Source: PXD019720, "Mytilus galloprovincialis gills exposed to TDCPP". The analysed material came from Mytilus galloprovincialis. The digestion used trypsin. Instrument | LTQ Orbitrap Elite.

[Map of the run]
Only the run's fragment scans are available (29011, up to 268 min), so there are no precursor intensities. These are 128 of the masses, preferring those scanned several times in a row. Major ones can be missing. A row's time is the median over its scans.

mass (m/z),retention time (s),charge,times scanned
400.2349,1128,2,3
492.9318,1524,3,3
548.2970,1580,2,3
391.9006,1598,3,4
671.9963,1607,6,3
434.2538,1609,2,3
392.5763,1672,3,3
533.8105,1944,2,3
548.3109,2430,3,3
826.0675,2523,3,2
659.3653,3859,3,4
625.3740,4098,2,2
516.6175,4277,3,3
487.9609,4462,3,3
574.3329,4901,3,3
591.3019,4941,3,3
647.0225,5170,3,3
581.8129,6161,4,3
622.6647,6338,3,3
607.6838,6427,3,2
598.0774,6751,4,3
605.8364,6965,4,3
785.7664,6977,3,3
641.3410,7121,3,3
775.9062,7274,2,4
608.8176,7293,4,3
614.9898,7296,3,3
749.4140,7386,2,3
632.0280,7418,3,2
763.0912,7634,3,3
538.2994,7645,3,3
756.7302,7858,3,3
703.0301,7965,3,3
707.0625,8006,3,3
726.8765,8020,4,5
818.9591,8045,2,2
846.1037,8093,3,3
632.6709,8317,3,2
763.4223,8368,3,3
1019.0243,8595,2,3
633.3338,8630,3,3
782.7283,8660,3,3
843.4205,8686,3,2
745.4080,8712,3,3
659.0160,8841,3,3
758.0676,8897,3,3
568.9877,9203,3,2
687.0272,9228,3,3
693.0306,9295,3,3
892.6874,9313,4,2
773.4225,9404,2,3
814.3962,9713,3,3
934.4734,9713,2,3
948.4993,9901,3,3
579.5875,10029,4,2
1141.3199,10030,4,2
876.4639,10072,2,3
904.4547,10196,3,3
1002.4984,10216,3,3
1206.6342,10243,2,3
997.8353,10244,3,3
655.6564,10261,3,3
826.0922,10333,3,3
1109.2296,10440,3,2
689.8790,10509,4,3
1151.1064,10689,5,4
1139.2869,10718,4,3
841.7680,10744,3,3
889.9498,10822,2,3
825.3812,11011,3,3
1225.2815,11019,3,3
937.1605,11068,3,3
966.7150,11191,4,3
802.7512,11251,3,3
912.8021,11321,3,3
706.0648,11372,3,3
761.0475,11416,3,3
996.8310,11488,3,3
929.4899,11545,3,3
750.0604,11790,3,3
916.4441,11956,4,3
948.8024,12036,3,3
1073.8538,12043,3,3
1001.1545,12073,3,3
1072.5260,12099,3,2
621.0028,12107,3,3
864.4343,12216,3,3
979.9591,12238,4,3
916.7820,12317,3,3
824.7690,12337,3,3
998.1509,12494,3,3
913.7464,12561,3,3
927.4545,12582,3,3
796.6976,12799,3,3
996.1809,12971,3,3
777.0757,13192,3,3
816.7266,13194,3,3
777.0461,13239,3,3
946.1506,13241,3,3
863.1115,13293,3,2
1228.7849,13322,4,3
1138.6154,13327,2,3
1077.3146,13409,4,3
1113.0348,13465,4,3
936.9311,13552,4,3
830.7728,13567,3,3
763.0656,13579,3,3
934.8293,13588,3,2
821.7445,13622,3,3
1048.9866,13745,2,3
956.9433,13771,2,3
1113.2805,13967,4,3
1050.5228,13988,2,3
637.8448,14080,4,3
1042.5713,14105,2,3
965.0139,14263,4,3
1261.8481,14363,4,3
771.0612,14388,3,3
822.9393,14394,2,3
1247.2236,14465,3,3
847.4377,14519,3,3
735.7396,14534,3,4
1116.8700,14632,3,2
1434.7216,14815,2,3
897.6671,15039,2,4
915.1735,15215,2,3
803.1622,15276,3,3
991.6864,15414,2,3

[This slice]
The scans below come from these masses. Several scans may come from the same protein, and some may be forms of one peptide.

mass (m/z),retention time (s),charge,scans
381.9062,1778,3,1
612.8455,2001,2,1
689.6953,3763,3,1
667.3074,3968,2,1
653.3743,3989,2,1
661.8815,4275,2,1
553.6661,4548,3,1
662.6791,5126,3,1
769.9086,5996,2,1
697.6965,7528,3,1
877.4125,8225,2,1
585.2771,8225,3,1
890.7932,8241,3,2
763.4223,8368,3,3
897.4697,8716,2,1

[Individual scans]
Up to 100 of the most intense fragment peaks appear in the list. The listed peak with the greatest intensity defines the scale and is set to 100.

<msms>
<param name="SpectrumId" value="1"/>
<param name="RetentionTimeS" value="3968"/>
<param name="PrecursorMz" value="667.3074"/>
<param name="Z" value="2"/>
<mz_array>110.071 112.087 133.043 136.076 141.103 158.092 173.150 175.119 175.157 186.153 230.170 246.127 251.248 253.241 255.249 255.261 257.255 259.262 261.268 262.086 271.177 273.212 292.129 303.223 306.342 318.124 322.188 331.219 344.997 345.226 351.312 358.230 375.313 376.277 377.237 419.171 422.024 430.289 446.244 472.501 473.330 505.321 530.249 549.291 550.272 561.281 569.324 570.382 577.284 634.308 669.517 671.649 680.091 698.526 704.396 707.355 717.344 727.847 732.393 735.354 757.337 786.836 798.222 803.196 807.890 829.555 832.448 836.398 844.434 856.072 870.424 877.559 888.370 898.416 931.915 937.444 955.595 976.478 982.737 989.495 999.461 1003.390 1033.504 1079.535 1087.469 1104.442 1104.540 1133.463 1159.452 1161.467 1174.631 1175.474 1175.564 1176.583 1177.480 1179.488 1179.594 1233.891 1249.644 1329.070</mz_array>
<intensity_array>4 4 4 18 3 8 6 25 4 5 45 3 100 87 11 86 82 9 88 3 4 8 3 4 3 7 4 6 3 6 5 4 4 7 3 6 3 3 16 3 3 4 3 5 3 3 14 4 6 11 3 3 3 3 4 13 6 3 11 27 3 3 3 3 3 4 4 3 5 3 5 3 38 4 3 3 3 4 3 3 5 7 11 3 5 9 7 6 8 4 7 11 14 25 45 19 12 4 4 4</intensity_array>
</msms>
Proposed sequence: (+229.16)-TDMGTYTC(+57.02)R, very high
Protein: Hemicentin (MGAL_10B039176, A0A8B6HCL2)
Ions assigned:
y_1 175.12
y_6 757.34
y_7 888.37
y_8 1003.39
b_1 331.22
b_2 446.24
b_3 577.28
b_4 634.31
b_5 735.35
b_6 898.42
b_7 999.46
y_1-NH3 158.09
y_2-NH3 318.12
y_3-NH3 419.17
b_5-H2O 717.34
a_1 303.22
a_3 549.29
a_5 707.36
a_6 870.42
immonium R-NH3 112.09
immonium C(cam) 133.04
immonium Y 136.08
whole tag 230.17

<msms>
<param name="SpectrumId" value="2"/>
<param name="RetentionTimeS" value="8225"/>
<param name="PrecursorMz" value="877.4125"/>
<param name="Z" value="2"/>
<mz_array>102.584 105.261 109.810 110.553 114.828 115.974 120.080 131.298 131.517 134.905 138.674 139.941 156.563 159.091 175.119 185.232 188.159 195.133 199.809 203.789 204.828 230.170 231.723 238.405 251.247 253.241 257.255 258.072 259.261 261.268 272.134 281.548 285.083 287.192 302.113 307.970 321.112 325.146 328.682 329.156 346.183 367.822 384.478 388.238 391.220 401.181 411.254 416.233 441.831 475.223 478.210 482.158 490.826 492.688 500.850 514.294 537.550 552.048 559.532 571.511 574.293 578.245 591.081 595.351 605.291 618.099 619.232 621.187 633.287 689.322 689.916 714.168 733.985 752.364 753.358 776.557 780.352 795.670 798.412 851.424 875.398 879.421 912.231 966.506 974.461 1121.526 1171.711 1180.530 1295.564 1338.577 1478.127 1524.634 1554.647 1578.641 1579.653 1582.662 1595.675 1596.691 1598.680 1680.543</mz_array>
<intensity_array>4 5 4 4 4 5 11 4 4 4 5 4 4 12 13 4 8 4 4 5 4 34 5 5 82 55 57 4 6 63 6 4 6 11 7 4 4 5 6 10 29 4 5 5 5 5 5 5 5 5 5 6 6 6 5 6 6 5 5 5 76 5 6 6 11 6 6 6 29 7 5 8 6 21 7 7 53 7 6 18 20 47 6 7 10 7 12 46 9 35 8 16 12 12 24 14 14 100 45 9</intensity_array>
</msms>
Proposed sequence: (+229.16)-GEGC(+57.02)FVWDVEGNR, very high
Protein: Ornithine aminotransferase (MGAL_10B065576, A0A8B6GMH2)
Ions assigned:
y_1 175.12
y_3 346.18
y_4 475.22
y_5 574.29
y_6 689.32
y_7 875.40
y_8 974.46
y_9 1121.53
y_11 1338.58
b_1 287.19
b_2 416.23
b_4 633.29
b_5 780.35
b_6 879.42
b_8 1180.53
y_2-NH3 272.13
y_3-NH3 329.16
a_2 388.24
a_4 605.29
a_6 851.42
VWD internal 401.18
immonium F 120.08
immonium W 159.09
whole tag 230.17

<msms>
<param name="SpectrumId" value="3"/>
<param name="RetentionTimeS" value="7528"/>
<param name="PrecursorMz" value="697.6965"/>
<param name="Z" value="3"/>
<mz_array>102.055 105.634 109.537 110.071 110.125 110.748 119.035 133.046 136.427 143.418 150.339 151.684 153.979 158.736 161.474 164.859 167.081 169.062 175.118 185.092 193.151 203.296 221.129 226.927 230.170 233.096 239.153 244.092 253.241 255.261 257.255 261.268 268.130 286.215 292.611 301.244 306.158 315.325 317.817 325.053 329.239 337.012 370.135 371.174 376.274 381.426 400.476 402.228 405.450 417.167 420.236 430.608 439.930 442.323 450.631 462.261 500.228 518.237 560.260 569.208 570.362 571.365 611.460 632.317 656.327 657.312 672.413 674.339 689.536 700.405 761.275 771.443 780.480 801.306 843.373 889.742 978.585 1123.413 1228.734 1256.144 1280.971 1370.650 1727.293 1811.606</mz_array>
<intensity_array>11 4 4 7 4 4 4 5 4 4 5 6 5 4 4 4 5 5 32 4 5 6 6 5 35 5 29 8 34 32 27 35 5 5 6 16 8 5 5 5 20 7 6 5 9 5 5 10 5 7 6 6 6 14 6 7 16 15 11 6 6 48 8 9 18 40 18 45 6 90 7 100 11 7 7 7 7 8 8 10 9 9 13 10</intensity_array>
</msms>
Proposed sequence: (+229.16)-VIEEAPSTFVDPDMRR, very high
Protein: Propionyl-CoA carboxylase alpha chain, mitochondrial (MGAL_10B025747, A0A8B6EHM7)
Ions assigned:
y_1 175.12
y_3 462.26
y_5 674.34
b_1 329.24
b_2 442.32
b_3 571.37
b_4 700.41
b_5 771.44
y_4-NH3 560.26
y_5-H2O 656.33
y_5-NH3 657.31
a_1 301.24
a_4 672.41
PS-H2O internal 167.08
PS internal 185.09
PDMR internal 500.23
immonium E 102.06
whole tag 230.17

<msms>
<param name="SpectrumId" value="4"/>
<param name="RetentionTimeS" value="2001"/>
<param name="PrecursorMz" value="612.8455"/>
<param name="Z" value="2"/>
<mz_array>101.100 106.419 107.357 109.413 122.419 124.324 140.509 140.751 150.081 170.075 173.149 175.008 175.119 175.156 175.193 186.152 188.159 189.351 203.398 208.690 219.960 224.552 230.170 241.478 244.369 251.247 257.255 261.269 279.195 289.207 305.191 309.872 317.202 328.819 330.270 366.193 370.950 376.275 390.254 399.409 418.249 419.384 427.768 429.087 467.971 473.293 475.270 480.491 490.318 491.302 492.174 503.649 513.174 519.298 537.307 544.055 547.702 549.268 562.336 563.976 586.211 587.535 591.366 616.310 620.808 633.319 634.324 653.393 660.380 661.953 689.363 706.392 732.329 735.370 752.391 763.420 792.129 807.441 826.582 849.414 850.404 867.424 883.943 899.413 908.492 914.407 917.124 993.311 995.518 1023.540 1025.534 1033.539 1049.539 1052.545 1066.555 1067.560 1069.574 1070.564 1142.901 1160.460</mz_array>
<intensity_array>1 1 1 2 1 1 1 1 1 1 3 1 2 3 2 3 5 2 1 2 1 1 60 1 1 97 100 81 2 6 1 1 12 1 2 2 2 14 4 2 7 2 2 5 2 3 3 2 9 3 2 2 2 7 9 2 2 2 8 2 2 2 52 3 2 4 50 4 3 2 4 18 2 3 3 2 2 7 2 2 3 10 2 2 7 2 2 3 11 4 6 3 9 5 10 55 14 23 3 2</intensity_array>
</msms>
Proposed sequence: (+229.16)-STTN(+0.98)TNK(+229.16), very high
Protein: Hemicentin (MGAL_10B039176, A0A8B6HCL2)
Ions assigned:
y_1 376.28
y_2 490.32
y_3 591.37
y_4 706.39
y_5 807.44
y_6 908.49
b_1 317.20
b_2 418.25
b_3 519.30
b_4 634.32
b_5 735.37
b_6 849.41
y_2-NH3 473.29
y_4-NH3 689.36
b_4-H2O 616.31
a_1 289.21
a_2 390.25
a_3 491.30
whole tag 230.17

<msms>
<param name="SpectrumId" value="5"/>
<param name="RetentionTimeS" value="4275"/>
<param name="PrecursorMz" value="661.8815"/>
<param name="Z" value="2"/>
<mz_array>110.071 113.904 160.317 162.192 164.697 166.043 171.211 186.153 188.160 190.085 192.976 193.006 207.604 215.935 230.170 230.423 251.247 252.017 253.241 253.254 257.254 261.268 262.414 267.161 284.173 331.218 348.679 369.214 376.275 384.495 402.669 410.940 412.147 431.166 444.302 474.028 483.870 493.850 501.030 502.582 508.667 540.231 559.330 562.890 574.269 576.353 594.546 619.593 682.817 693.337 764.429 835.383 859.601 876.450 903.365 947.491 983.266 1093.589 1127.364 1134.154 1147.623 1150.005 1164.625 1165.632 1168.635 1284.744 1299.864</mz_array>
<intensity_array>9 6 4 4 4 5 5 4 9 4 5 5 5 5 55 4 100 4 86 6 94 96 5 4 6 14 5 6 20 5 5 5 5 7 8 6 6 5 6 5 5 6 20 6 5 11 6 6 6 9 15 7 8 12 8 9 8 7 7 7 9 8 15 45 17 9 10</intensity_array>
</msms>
Proposed sequence: (+229.16)-TLDTSEAK(+229.16), moderate
Protein: UDP-glucose:glycoprotein glucosyltransferase (MGAL_10B055210, A0A8B6CDP2), if the peptide is right
Ions assigned:
y_1 376.28
y_3 576.35
y_5 764.43
b_1 331.22
b_2 444.30
b_3 559.33
b_6 876.45
b_7 947.49
whole tag 230.17

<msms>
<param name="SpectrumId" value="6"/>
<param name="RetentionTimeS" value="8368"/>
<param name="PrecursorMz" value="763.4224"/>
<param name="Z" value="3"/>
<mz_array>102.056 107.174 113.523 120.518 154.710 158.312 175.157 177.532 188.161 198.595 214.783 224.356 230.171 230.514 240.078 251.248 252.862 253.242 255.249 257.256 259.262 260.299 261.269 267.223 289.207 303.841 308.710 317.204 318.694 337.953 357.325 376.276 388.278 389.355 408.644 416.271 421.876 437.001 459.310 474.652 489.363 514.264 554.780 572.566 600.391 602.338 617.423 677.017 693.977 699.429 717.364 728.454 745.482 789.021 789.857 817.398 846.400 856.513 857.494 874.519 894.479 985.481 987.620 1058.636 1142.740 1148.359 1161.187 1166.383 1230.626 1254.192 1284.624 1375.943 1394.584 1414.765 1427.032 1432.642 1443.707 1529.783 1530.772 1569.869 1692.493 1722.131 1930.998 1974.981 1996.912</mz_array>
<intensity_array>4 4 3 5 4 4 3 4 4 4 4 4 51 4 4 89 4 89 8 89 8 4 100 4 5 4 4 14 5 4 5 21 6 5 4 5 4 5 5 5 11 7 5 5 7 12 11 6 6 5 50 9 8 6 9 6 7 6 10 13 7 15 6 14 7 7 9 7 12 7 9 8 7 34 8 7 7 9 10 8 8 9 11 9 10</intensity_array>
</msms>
Proposed sequence: (+229.16)-SVADDERIDALEQQLK(+229.16), very high
Protein: Tropomyosin (MGAL_10B038529, A0A8B6F4Z9)
Ions assigned:
y_1 376.28
y_2 489.36
y_3 617.42
y_4 745.48
y_5 874.52
y_6 987.62
y_7 1058.64
b_1 317.20
b_2 416.27
b_4 602.34
b_5 717.36
b_6 846.40
b_9 1230.63
b_11 1414.77
y_3-NH3 600.39
y_4-NH3 728.45
y_5-H2O 856.51
y_5-NH3 857.49
b_7-NH3 985.48
b_10-NH3 1284.62
a_1 289.21
a_2 388.28
a_3 459.31
DERI internal 514.26
immonium E 102.06
whole tag 230.17

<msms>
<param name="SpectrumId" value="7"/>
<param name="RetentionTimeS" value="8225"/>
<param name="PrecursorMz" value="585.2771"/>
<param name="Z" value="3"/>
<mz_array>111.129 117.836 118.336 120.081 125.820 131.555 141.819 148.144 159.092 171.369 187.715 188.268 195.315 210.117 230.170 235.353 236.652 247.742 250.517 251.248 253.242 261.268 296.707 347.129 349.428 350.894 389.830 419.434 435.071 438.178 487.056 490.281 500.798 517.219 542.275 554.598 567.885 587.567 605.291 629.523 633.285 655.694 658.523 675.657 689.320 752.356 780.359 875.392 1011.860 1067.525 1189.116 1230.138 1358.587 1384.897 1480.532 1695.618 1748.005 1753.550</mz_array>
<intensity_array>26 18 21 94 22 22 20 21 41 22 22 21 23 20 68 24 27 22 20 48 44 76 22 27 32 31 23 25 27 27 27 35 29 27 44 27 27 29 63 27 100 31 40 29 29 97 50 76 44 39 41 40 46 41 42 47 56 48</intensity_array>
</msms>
The same neutral mass as scan 2, in a different charge state and at about the same time. The peaks in common include scan 2's b_4, b_5, y_6 and y_7.
Proposed sequence: (+229.16)-GEGC(+57.02)FVWDVEGNR, high
Protein: Ornithine aminotransferase (MGAL_10B065576, A0A8B6GMH2)
Ions assigned:
y_6 689.32
y_7 875.39
b_4 633.29
b_5 780.36
a_4 605.29
a_5 752.36
immonium F 120.08
immonium W 159.09
whole tag 230.17

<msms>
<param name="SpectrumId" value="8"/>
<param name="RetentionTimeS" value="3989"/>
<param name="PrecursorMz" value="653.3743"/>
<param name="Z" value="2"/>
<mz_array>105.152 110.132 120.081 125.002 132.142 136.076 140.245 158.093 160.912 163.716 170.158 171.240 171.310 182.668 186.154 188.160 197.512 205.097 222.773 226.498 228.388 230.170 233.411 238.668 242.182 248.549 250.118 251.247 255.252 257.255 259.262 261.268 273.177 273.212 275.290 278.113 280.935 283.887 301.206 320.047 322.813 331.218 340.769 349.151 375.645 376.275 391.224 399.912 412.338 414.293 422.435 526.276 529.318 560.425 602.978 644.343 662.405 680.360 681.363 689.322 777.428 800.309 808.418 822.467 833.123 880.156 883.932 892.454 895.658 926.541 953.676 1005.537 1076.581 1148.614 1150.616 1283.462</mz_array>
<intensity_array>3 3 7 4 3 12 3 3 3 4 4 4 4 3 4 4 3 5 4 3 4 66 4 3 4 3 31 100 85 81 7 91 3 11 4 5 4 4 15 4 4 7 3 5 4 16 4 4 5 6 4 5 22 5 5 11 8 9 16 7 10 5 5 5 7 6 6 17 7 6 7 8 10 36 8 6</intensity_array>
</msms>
Proposed sequence: (+229.16)-ALN(+0.98)DQASK(+229.16), moderate
Protein: Ornithine aminotransferase (MGAL_10B065576, A0A8B6GMH2), if the peptide is right
Ions assigned:
y_1 376.28
y_4 662.41
y_5 777.43
y_6 892.45
y_7 1005.54
b_1 301.21
b_2 414.29
b_3 529.32
b_4 644.34
a_1 273.21
whole tag 230.17

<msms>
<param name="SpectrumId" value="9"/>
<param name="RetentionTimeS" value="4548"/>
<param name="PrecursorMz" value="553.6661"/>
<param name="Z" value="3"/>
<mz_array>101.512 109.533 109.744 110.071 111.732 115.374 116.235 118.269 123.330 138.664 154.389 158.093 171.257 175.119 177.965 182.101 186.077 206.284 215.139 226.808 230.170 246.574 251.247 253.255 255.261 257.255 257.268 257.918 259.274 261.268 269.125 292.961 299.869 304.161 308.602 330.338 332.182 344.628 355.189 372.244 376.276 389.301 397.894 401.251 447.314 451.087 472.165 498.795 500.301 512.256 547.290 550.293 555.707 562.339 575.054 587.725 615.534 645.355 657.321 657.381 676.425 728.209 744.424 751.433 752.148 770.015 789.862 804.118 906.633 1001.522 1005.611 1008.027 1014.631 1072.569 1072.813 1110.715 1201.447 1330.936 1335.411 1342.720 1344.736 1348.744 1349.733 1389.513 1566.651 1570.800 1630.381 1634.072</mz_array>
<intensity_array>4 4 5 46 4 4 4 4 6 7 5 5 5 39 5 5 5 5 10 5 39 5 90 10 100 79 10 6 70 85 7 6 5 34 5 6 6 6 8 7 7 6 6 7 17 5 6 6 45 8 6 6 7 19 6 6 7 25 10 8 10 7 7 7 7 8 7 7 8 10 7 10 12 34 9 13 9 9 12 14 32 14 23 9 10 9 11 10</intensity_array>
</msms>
Proposed sequence: (+229.16)-K(+229.16)AEQVVLEER, high
Protein: Hemicentin (MGAL_10B039176, A0A8B6HCL2)
Ions assigned:
y_1 175.12
y_2 304.16
y_5 645.36
y_6 744.42
y_8 1001.52
y_9 1072.57
b_5 1014.63
y_1-NH3 158.09
whole tag 230.17

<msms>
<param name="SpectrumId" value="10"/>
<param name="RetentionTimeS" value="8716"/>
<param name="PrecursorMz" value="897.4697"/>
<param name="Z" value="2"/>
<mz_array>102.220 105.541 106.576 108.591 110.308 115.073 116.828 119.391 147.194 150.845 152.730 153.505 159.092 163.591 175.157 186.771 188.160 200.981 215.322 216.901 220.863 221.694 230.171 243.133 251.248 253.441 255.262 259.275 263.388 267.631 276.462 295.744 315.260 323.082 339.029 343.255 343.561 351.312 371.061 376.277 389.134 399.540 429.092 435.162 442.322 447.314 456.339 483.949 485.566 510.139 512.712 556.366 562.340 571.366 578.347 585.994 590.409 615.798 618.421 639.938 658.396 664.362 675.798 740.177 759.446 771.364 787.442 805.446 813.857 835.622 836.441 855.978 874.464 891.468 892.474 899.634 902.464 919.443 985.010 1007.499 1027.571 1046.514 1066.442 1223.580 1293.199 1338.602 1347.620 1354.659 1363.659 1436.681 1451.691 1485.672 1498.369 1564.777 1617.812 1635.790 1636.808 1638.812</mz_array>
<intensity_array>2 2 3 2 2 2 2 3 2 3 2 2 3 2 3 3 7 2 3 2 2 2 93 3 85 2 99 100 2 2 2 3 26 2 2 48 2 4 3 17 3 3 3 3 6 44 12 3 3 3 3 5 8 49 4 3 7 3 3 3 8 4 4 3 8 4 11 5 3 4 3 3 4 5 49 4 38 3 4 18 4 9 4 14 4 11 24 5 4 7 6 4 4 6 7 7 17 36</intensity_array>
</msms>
Proposed sequence: (+229.16)-LLDSEN(+0.98)GSWDAK(+229.16), very high
Protein: Uncharacterized protein (MGAL_10B083560, A0A8B6CHE2)
Ions assigned:
y_1 376.28
y_2 447.31
y_3 562.34
y_6 892.47
y_7 1007.50
y_9 1223.58
y_10 1338.60
y_11 1451.69
b_1 343.26
b_2 456.34
b_3 571.37
b_4 658.40
b_5 787.44
b_6 902.46
b_8 1046.51
b_10 1347.62
y_6-H2O 874.46
a_1 315.26
a_5 759.45
immonium W 159.09
whole tag 230.17

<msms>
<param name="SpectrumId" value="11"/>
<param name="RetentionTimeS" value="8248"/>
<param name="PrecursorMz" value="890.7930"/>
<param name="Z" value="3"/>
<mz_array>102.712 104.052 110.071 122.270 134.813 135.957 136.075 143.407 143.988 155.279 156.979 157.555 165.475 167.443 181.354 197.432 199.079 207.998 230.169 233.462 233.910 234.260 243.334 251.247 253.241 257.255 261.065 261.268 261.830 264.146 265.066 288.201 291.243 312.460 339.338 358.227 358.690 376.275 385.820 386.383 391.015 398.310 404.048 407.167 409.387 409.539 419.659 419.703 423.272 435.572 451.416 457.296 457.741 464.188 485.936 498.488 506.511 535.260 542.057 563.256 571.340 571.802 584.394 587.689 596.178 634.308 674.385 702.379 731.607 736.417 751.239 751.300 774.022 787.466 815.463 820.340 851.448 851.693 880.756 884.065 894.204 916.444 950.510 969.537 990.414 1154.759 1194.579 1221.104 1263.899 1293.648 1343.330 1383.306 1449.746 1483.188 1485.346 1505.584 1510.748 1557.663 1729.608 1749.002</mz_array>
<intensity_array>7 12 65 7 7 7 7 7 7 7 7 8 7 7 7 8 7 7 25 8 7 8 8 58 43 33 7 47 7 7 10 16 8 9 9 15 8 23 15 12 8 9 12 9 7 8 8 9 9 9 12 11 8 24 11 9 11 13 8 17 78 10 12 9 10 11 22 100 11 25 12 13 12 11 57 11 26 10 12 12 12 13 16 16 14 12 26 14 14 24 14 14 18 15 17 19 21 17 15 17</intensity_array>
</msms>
Proposed sequence: (+229.16)-AGVNMIPGHDGVVEDVDSC(+57.02)IK(+229.16), very high
Protein: Propionyl-CoA carboxylase alpha chain, mitochondrial (MGAL_10B025747, A0A8B6EHM7)
Ions assigned:
y_1 376.28
y_4 736.42
y_5 851.45
y_6 950.51
y_8 1194.58
y_9 1293.65
y_11 1449.75
b_2 358.23
b_3 457.30
b_4 571.34
b_5 702.38
b_6 815.46
b_8 969.54
a_5 674.39
a_6 787.47
PGHD internal 407.17
PGHDG internal 464.19
PGHDGV internal 563.26
immonium M 104.05
immonium H 110.07
whole tag 230.17

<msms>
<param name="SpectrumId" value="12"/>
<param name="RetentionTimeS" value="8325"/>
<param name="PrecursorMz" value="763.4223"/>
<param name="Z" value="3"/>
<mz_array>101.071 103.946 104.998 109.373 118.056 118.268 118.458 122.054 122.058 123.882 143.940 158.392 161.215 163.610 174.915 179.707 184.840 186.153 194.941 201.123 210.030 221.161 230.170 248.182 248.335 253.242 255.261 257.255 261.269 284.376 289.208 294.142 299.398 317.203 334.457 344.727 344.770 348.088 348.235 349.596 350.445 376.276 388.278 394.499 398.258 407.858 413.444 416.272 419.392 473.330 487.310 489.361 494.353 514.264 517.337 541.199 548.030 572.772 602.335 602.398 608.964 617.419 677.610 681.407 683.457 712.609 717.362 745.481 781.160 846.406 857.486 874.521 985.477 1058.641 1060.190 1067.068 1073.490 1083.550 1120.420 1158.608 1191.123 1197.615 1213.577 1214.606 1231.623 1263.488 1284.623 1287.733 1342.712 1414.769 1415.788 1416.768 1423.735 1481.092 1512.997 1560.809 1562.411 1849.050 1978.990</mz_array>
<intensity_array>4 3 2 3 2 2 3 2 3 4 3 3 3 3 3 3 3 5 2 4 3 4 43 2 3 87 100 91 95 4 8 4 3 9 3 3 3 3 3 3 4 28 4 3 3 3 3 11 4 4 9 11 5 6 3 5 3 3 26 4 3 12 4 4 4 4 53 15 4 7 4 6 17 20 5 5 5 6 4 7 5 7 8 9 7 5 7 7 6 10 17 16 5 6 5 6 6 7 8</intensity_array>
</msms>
The same precursor as scan 6. Recurring here: that scan's b_5, b_6, y_1, y_2, y_3, y_4, y_5 and y_7.
Proposed sequence: (+229.16)-SVADDERIDALEQQLK(+229.16), very high
Protein: Tropomyosin (MGAL_10B038529, A0A8B6F4Z9)
Ions assigned:
y_1 376.28
y_2 489.36
y_3 617.42
y_4 745.48
y_5 874.52
y_7 1058.64
b_1 317.20
b_2 416.27
b_3 487.31
b_4 602.34
b_5 717.36
b_6 846.41
y_5-NH3 857.49
b_2-H2O 398.26
b_7-NH3 985.48
b_10-NH3 1284.62
a_1 289.21
a_2 388.28
DERI internal 514.26
immonium Q 101.07
whole tag 230.17

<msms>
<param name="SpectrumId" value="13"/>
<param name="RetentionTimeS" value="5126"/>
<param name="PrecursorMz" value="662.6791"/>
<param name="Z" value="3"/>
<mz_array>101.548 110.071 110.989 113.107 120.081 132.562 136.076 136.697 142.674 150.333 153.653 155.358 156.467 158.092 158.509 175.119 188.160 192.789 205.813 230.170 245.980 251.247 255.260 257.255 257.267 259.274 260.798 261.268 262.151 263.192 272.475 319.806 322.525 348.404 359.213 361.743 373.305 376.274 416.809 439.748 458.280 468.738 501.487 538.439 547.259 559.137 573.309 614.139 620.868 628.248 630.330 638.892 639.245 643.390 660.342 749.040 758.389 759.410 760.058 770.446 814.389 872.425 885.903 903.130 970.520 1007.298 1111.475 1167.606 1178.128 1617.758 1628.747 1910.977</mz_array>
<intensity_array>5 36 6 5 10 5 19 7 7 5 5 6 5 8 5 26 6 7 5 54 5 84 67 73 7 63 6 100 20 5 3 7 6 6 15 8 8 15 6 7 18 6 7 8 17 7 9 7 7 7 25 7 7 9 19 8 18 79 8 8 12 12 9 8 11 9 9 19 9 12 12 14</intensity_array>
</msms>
Proposed sequence: (+229.16)-EVN(+0.98)GQNQNIVISGNNR, very high
Protein: Hemicentin (MGAL_10B039176, A0A8B6HCL2)
Ions assigned:
y_1 175.12
y_5 547.26
y_6 660.34
y_7 759.41
b_1 359.21
b_2 458.28
b_3 573.31
b_4 630.33
b_5 758.39
b_6 872.43
y_1-NH3 158.09
whole tag 230.17

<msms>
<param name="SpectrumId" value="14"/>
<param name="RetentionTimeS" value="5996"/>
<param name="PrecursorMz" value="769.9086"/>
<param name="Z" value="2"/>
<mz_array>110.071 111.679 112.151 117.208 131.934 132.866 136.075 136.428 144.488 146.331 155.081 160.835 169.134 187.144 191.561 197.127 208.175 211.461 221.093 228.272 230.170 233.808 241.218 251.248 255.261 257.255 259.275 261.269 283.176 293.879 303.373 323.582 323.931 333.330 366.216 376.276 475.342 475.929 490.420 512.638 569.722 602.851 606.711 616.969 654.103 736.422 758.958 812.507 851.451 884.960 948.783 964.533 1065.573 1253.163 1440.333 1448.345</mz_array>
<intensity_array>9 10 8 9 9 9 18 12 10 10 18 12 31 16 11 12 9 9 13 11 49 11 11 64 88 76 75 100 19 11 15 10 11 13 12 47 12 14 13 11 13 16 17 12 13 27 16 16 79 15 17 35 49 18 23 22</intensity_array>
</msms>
Proposed sequence: no peptide assigned

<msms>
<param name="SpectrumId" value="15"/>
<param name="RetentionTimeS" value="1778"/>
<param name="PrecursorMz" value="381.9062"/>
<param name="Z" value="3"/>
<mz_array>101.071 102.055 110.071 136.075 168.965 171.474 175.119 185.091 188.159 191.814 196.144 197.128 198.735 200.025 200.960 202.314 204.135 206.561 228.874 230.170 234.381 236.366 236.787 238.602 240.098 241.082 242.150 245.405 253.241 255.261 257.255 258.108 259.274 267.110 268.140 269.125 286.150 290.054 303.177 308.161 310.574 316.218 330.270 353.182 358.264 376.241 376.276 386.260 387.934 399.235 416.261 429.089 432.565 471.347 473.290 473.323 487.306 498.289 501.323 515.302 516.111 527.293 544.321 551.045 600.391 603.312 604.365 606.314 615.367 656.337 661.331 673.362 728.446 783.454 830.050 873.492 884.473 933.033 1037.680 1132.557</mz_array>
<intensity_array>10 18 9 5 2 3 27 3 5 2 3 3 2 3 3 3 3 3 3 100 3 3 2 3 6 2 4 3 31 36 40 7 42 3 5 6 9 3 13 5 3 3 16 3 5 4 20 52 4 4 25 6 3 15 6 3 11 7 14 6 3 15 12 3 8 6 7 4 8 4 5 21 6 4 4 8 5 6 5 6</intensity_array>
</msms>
Proposed sequence: IK(+229.16)EQLQR, very high
Protein: Uncharacterized protein (MGAL_10B083560, A0A8B6CHE2)
Ions assigned:
y_1 175.12
y_2 303.18
y_3 416.26
y_4 544.32
y_5 673.36
b_2 471.35
b_3 600.39
b_4 728.45
y_2-NH3 286.15
y_3-NH3 399.24
y_4-NH3 527.29
y_5-NH3 656.34
K(+229.16)EQ internal 615.37
immonium Q 101.07
immonium E 102.06
whole tag 230.17

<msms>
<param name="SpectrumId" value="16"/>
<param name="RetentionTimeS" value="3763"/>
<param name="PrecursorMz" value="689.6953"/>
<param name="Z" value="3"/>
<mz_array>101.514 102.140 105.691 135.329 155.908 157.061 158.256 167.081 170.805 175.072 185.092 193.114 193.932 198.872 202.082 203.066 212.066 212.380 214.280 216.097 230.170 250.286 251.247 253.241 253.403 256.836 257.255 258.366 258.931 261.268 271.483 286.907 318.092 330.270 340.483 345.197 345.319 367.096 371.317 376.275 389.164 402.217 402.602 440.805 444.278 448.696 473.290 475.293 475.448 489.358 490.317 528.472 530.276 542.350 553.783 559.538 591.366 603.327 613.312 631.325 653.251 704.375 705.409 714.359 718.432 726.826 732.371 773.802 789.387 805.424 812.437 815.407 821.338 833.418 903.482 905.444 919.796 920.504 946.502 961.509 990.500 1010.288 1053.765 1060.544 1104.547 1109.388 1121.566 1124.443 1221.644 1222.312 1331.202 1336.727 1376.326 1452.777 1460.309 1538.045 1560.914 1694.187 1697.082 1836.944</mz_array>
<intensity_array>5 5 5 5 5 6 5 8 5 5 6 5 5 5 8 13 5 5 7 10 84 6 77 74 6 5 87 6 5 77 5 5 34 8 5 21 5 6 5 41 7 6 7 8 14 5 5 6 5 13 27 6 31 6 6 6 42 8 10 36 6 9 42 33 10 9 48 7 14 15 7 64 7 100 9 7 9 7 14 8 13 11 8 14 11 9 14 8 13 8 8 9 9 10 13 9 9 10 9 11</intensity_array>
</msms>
Proposed sequence: (+229.16)-N(+0.98)GQTTTINSNTNTNK(+229.16), very high
Protein: Hemicentin (MGAL_10B039176, A0A8B6HCL2)
Ions assigned:
y_1 376.28
y_2 490.32
y_3 591.37
y_4 705.41
y_6 920.50
y_8 1121.57
b_1 345.20
b_2 402.22
b_3 530.28
b_4 631.33
b_5 732.37
b_6 833.42
b_7 946.50
b_8 1060.54
y_2-NH3 473.29
y_7-NH3 990.50
y_8-NH3 1104.55
b_4-H2O 613.31
b_5-H2O 714.36
b_6-H2O 815.41
a_4 603.33
a_5 704.38
a_6 805.42
whole tag 230.17

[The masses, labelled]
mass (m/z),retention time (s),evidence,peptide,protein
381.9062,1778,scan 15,IK(+229.16)EQLQR,Uncharacterized protein (A0A8B6CHE2)
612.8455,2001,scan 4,(+229.16)-STTN(+0.98)TNK(+229.16),Hemicentin (A0A8B6HCL2)
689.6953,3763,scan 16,(+229.16)-N(+0.98)GQTTTINSNTNTNK(+229.16),Hemicentin (A0A8B6HCL2)
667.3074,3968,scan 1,(+229.16)-TDMGTYTC(+57.02)R,Hemicentin (A0A8B6HCL2)
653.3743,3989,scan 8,(+229.16)-ALN(+0.98)DQASK(+229.16) (uncertain),"Ornithine aminotransferase (A0A8B6GMH2), if the peptide is right"
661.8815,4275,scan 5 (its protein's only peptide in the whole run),(+229.16)-TLDTSEAK(+229.16) (uncertain),"UDP-glucose:glycoprotein glucosyltransferase (A0A8B6CDP2), if the peptide is right (rests on one peptide)"
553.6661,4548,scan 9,(+229.16)-K(+229.16)AEQVVLEER,Hemicentin (A0A8B6HCL2)
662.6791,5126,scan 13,(+229.16)-EVN(+0.98)GQNQNIVISGNNR,Hemicentin (A0A8B6HCL2)
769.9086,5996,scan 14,unassigned,-
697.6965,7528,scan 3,(+229.16)-VIEEAPSTFVDPDMRR,"Propionyl-CoA carboxylase alpha chain, mitochondrial (A0A8B6EHM7)"
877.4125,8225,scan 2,(+229.16)-GEGC(+57.02)FVWDVEGNR,Ornithine aminotransferase (A0A8B6GMH2)
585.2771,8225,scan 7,(+229.16)-GEGC(+57.02)FVWDVEGNR,Ornithine aminotransferase (A0A8B6GMH2)
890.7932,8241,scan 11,(+229.16)-AGVNMIPGHDGVVEDVDSC(+57.02)IK(+229.16),"Propionyl-CoA carboxylase alpha chain, mitochondrial (A0A8B6EHM7)"
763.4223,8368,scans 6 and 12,(+229.16)-SVADDERIDALEQQLK(+229.16),Tropomyosin (A0A8B6F4Z9)
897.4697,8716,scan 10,(+229.16)-LLDSEN(+0.98)GSWDAK(+229.16),Uncharacterized protein (A0A8B6CHE2)

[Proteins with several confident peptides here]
- Scans 1, 4, 9, 13 and 16: 5 peptides of Hemicentin (MGAL_10B039176, A0A8B6HCL2). These scans cover residues 458-464, 2983-2997, 3083-3098, 3808-3816 and 4237-4246 of its 4279 residues.
- Scans 3 and 11: 2 peptides of Propionyl-CoA carboxylase alpha chain, mitochondrial (MGAL_10B025747, A0A8B6EHM7). These scans cover residues 398-418 and 478-493 of its 908 residues.
- Scans 10 and 15: 2 peptides of Uncharacterized protein (MGAL_10B083560, A0A8B6CHE2). These scans cover residues 82-100 of its 476 residues.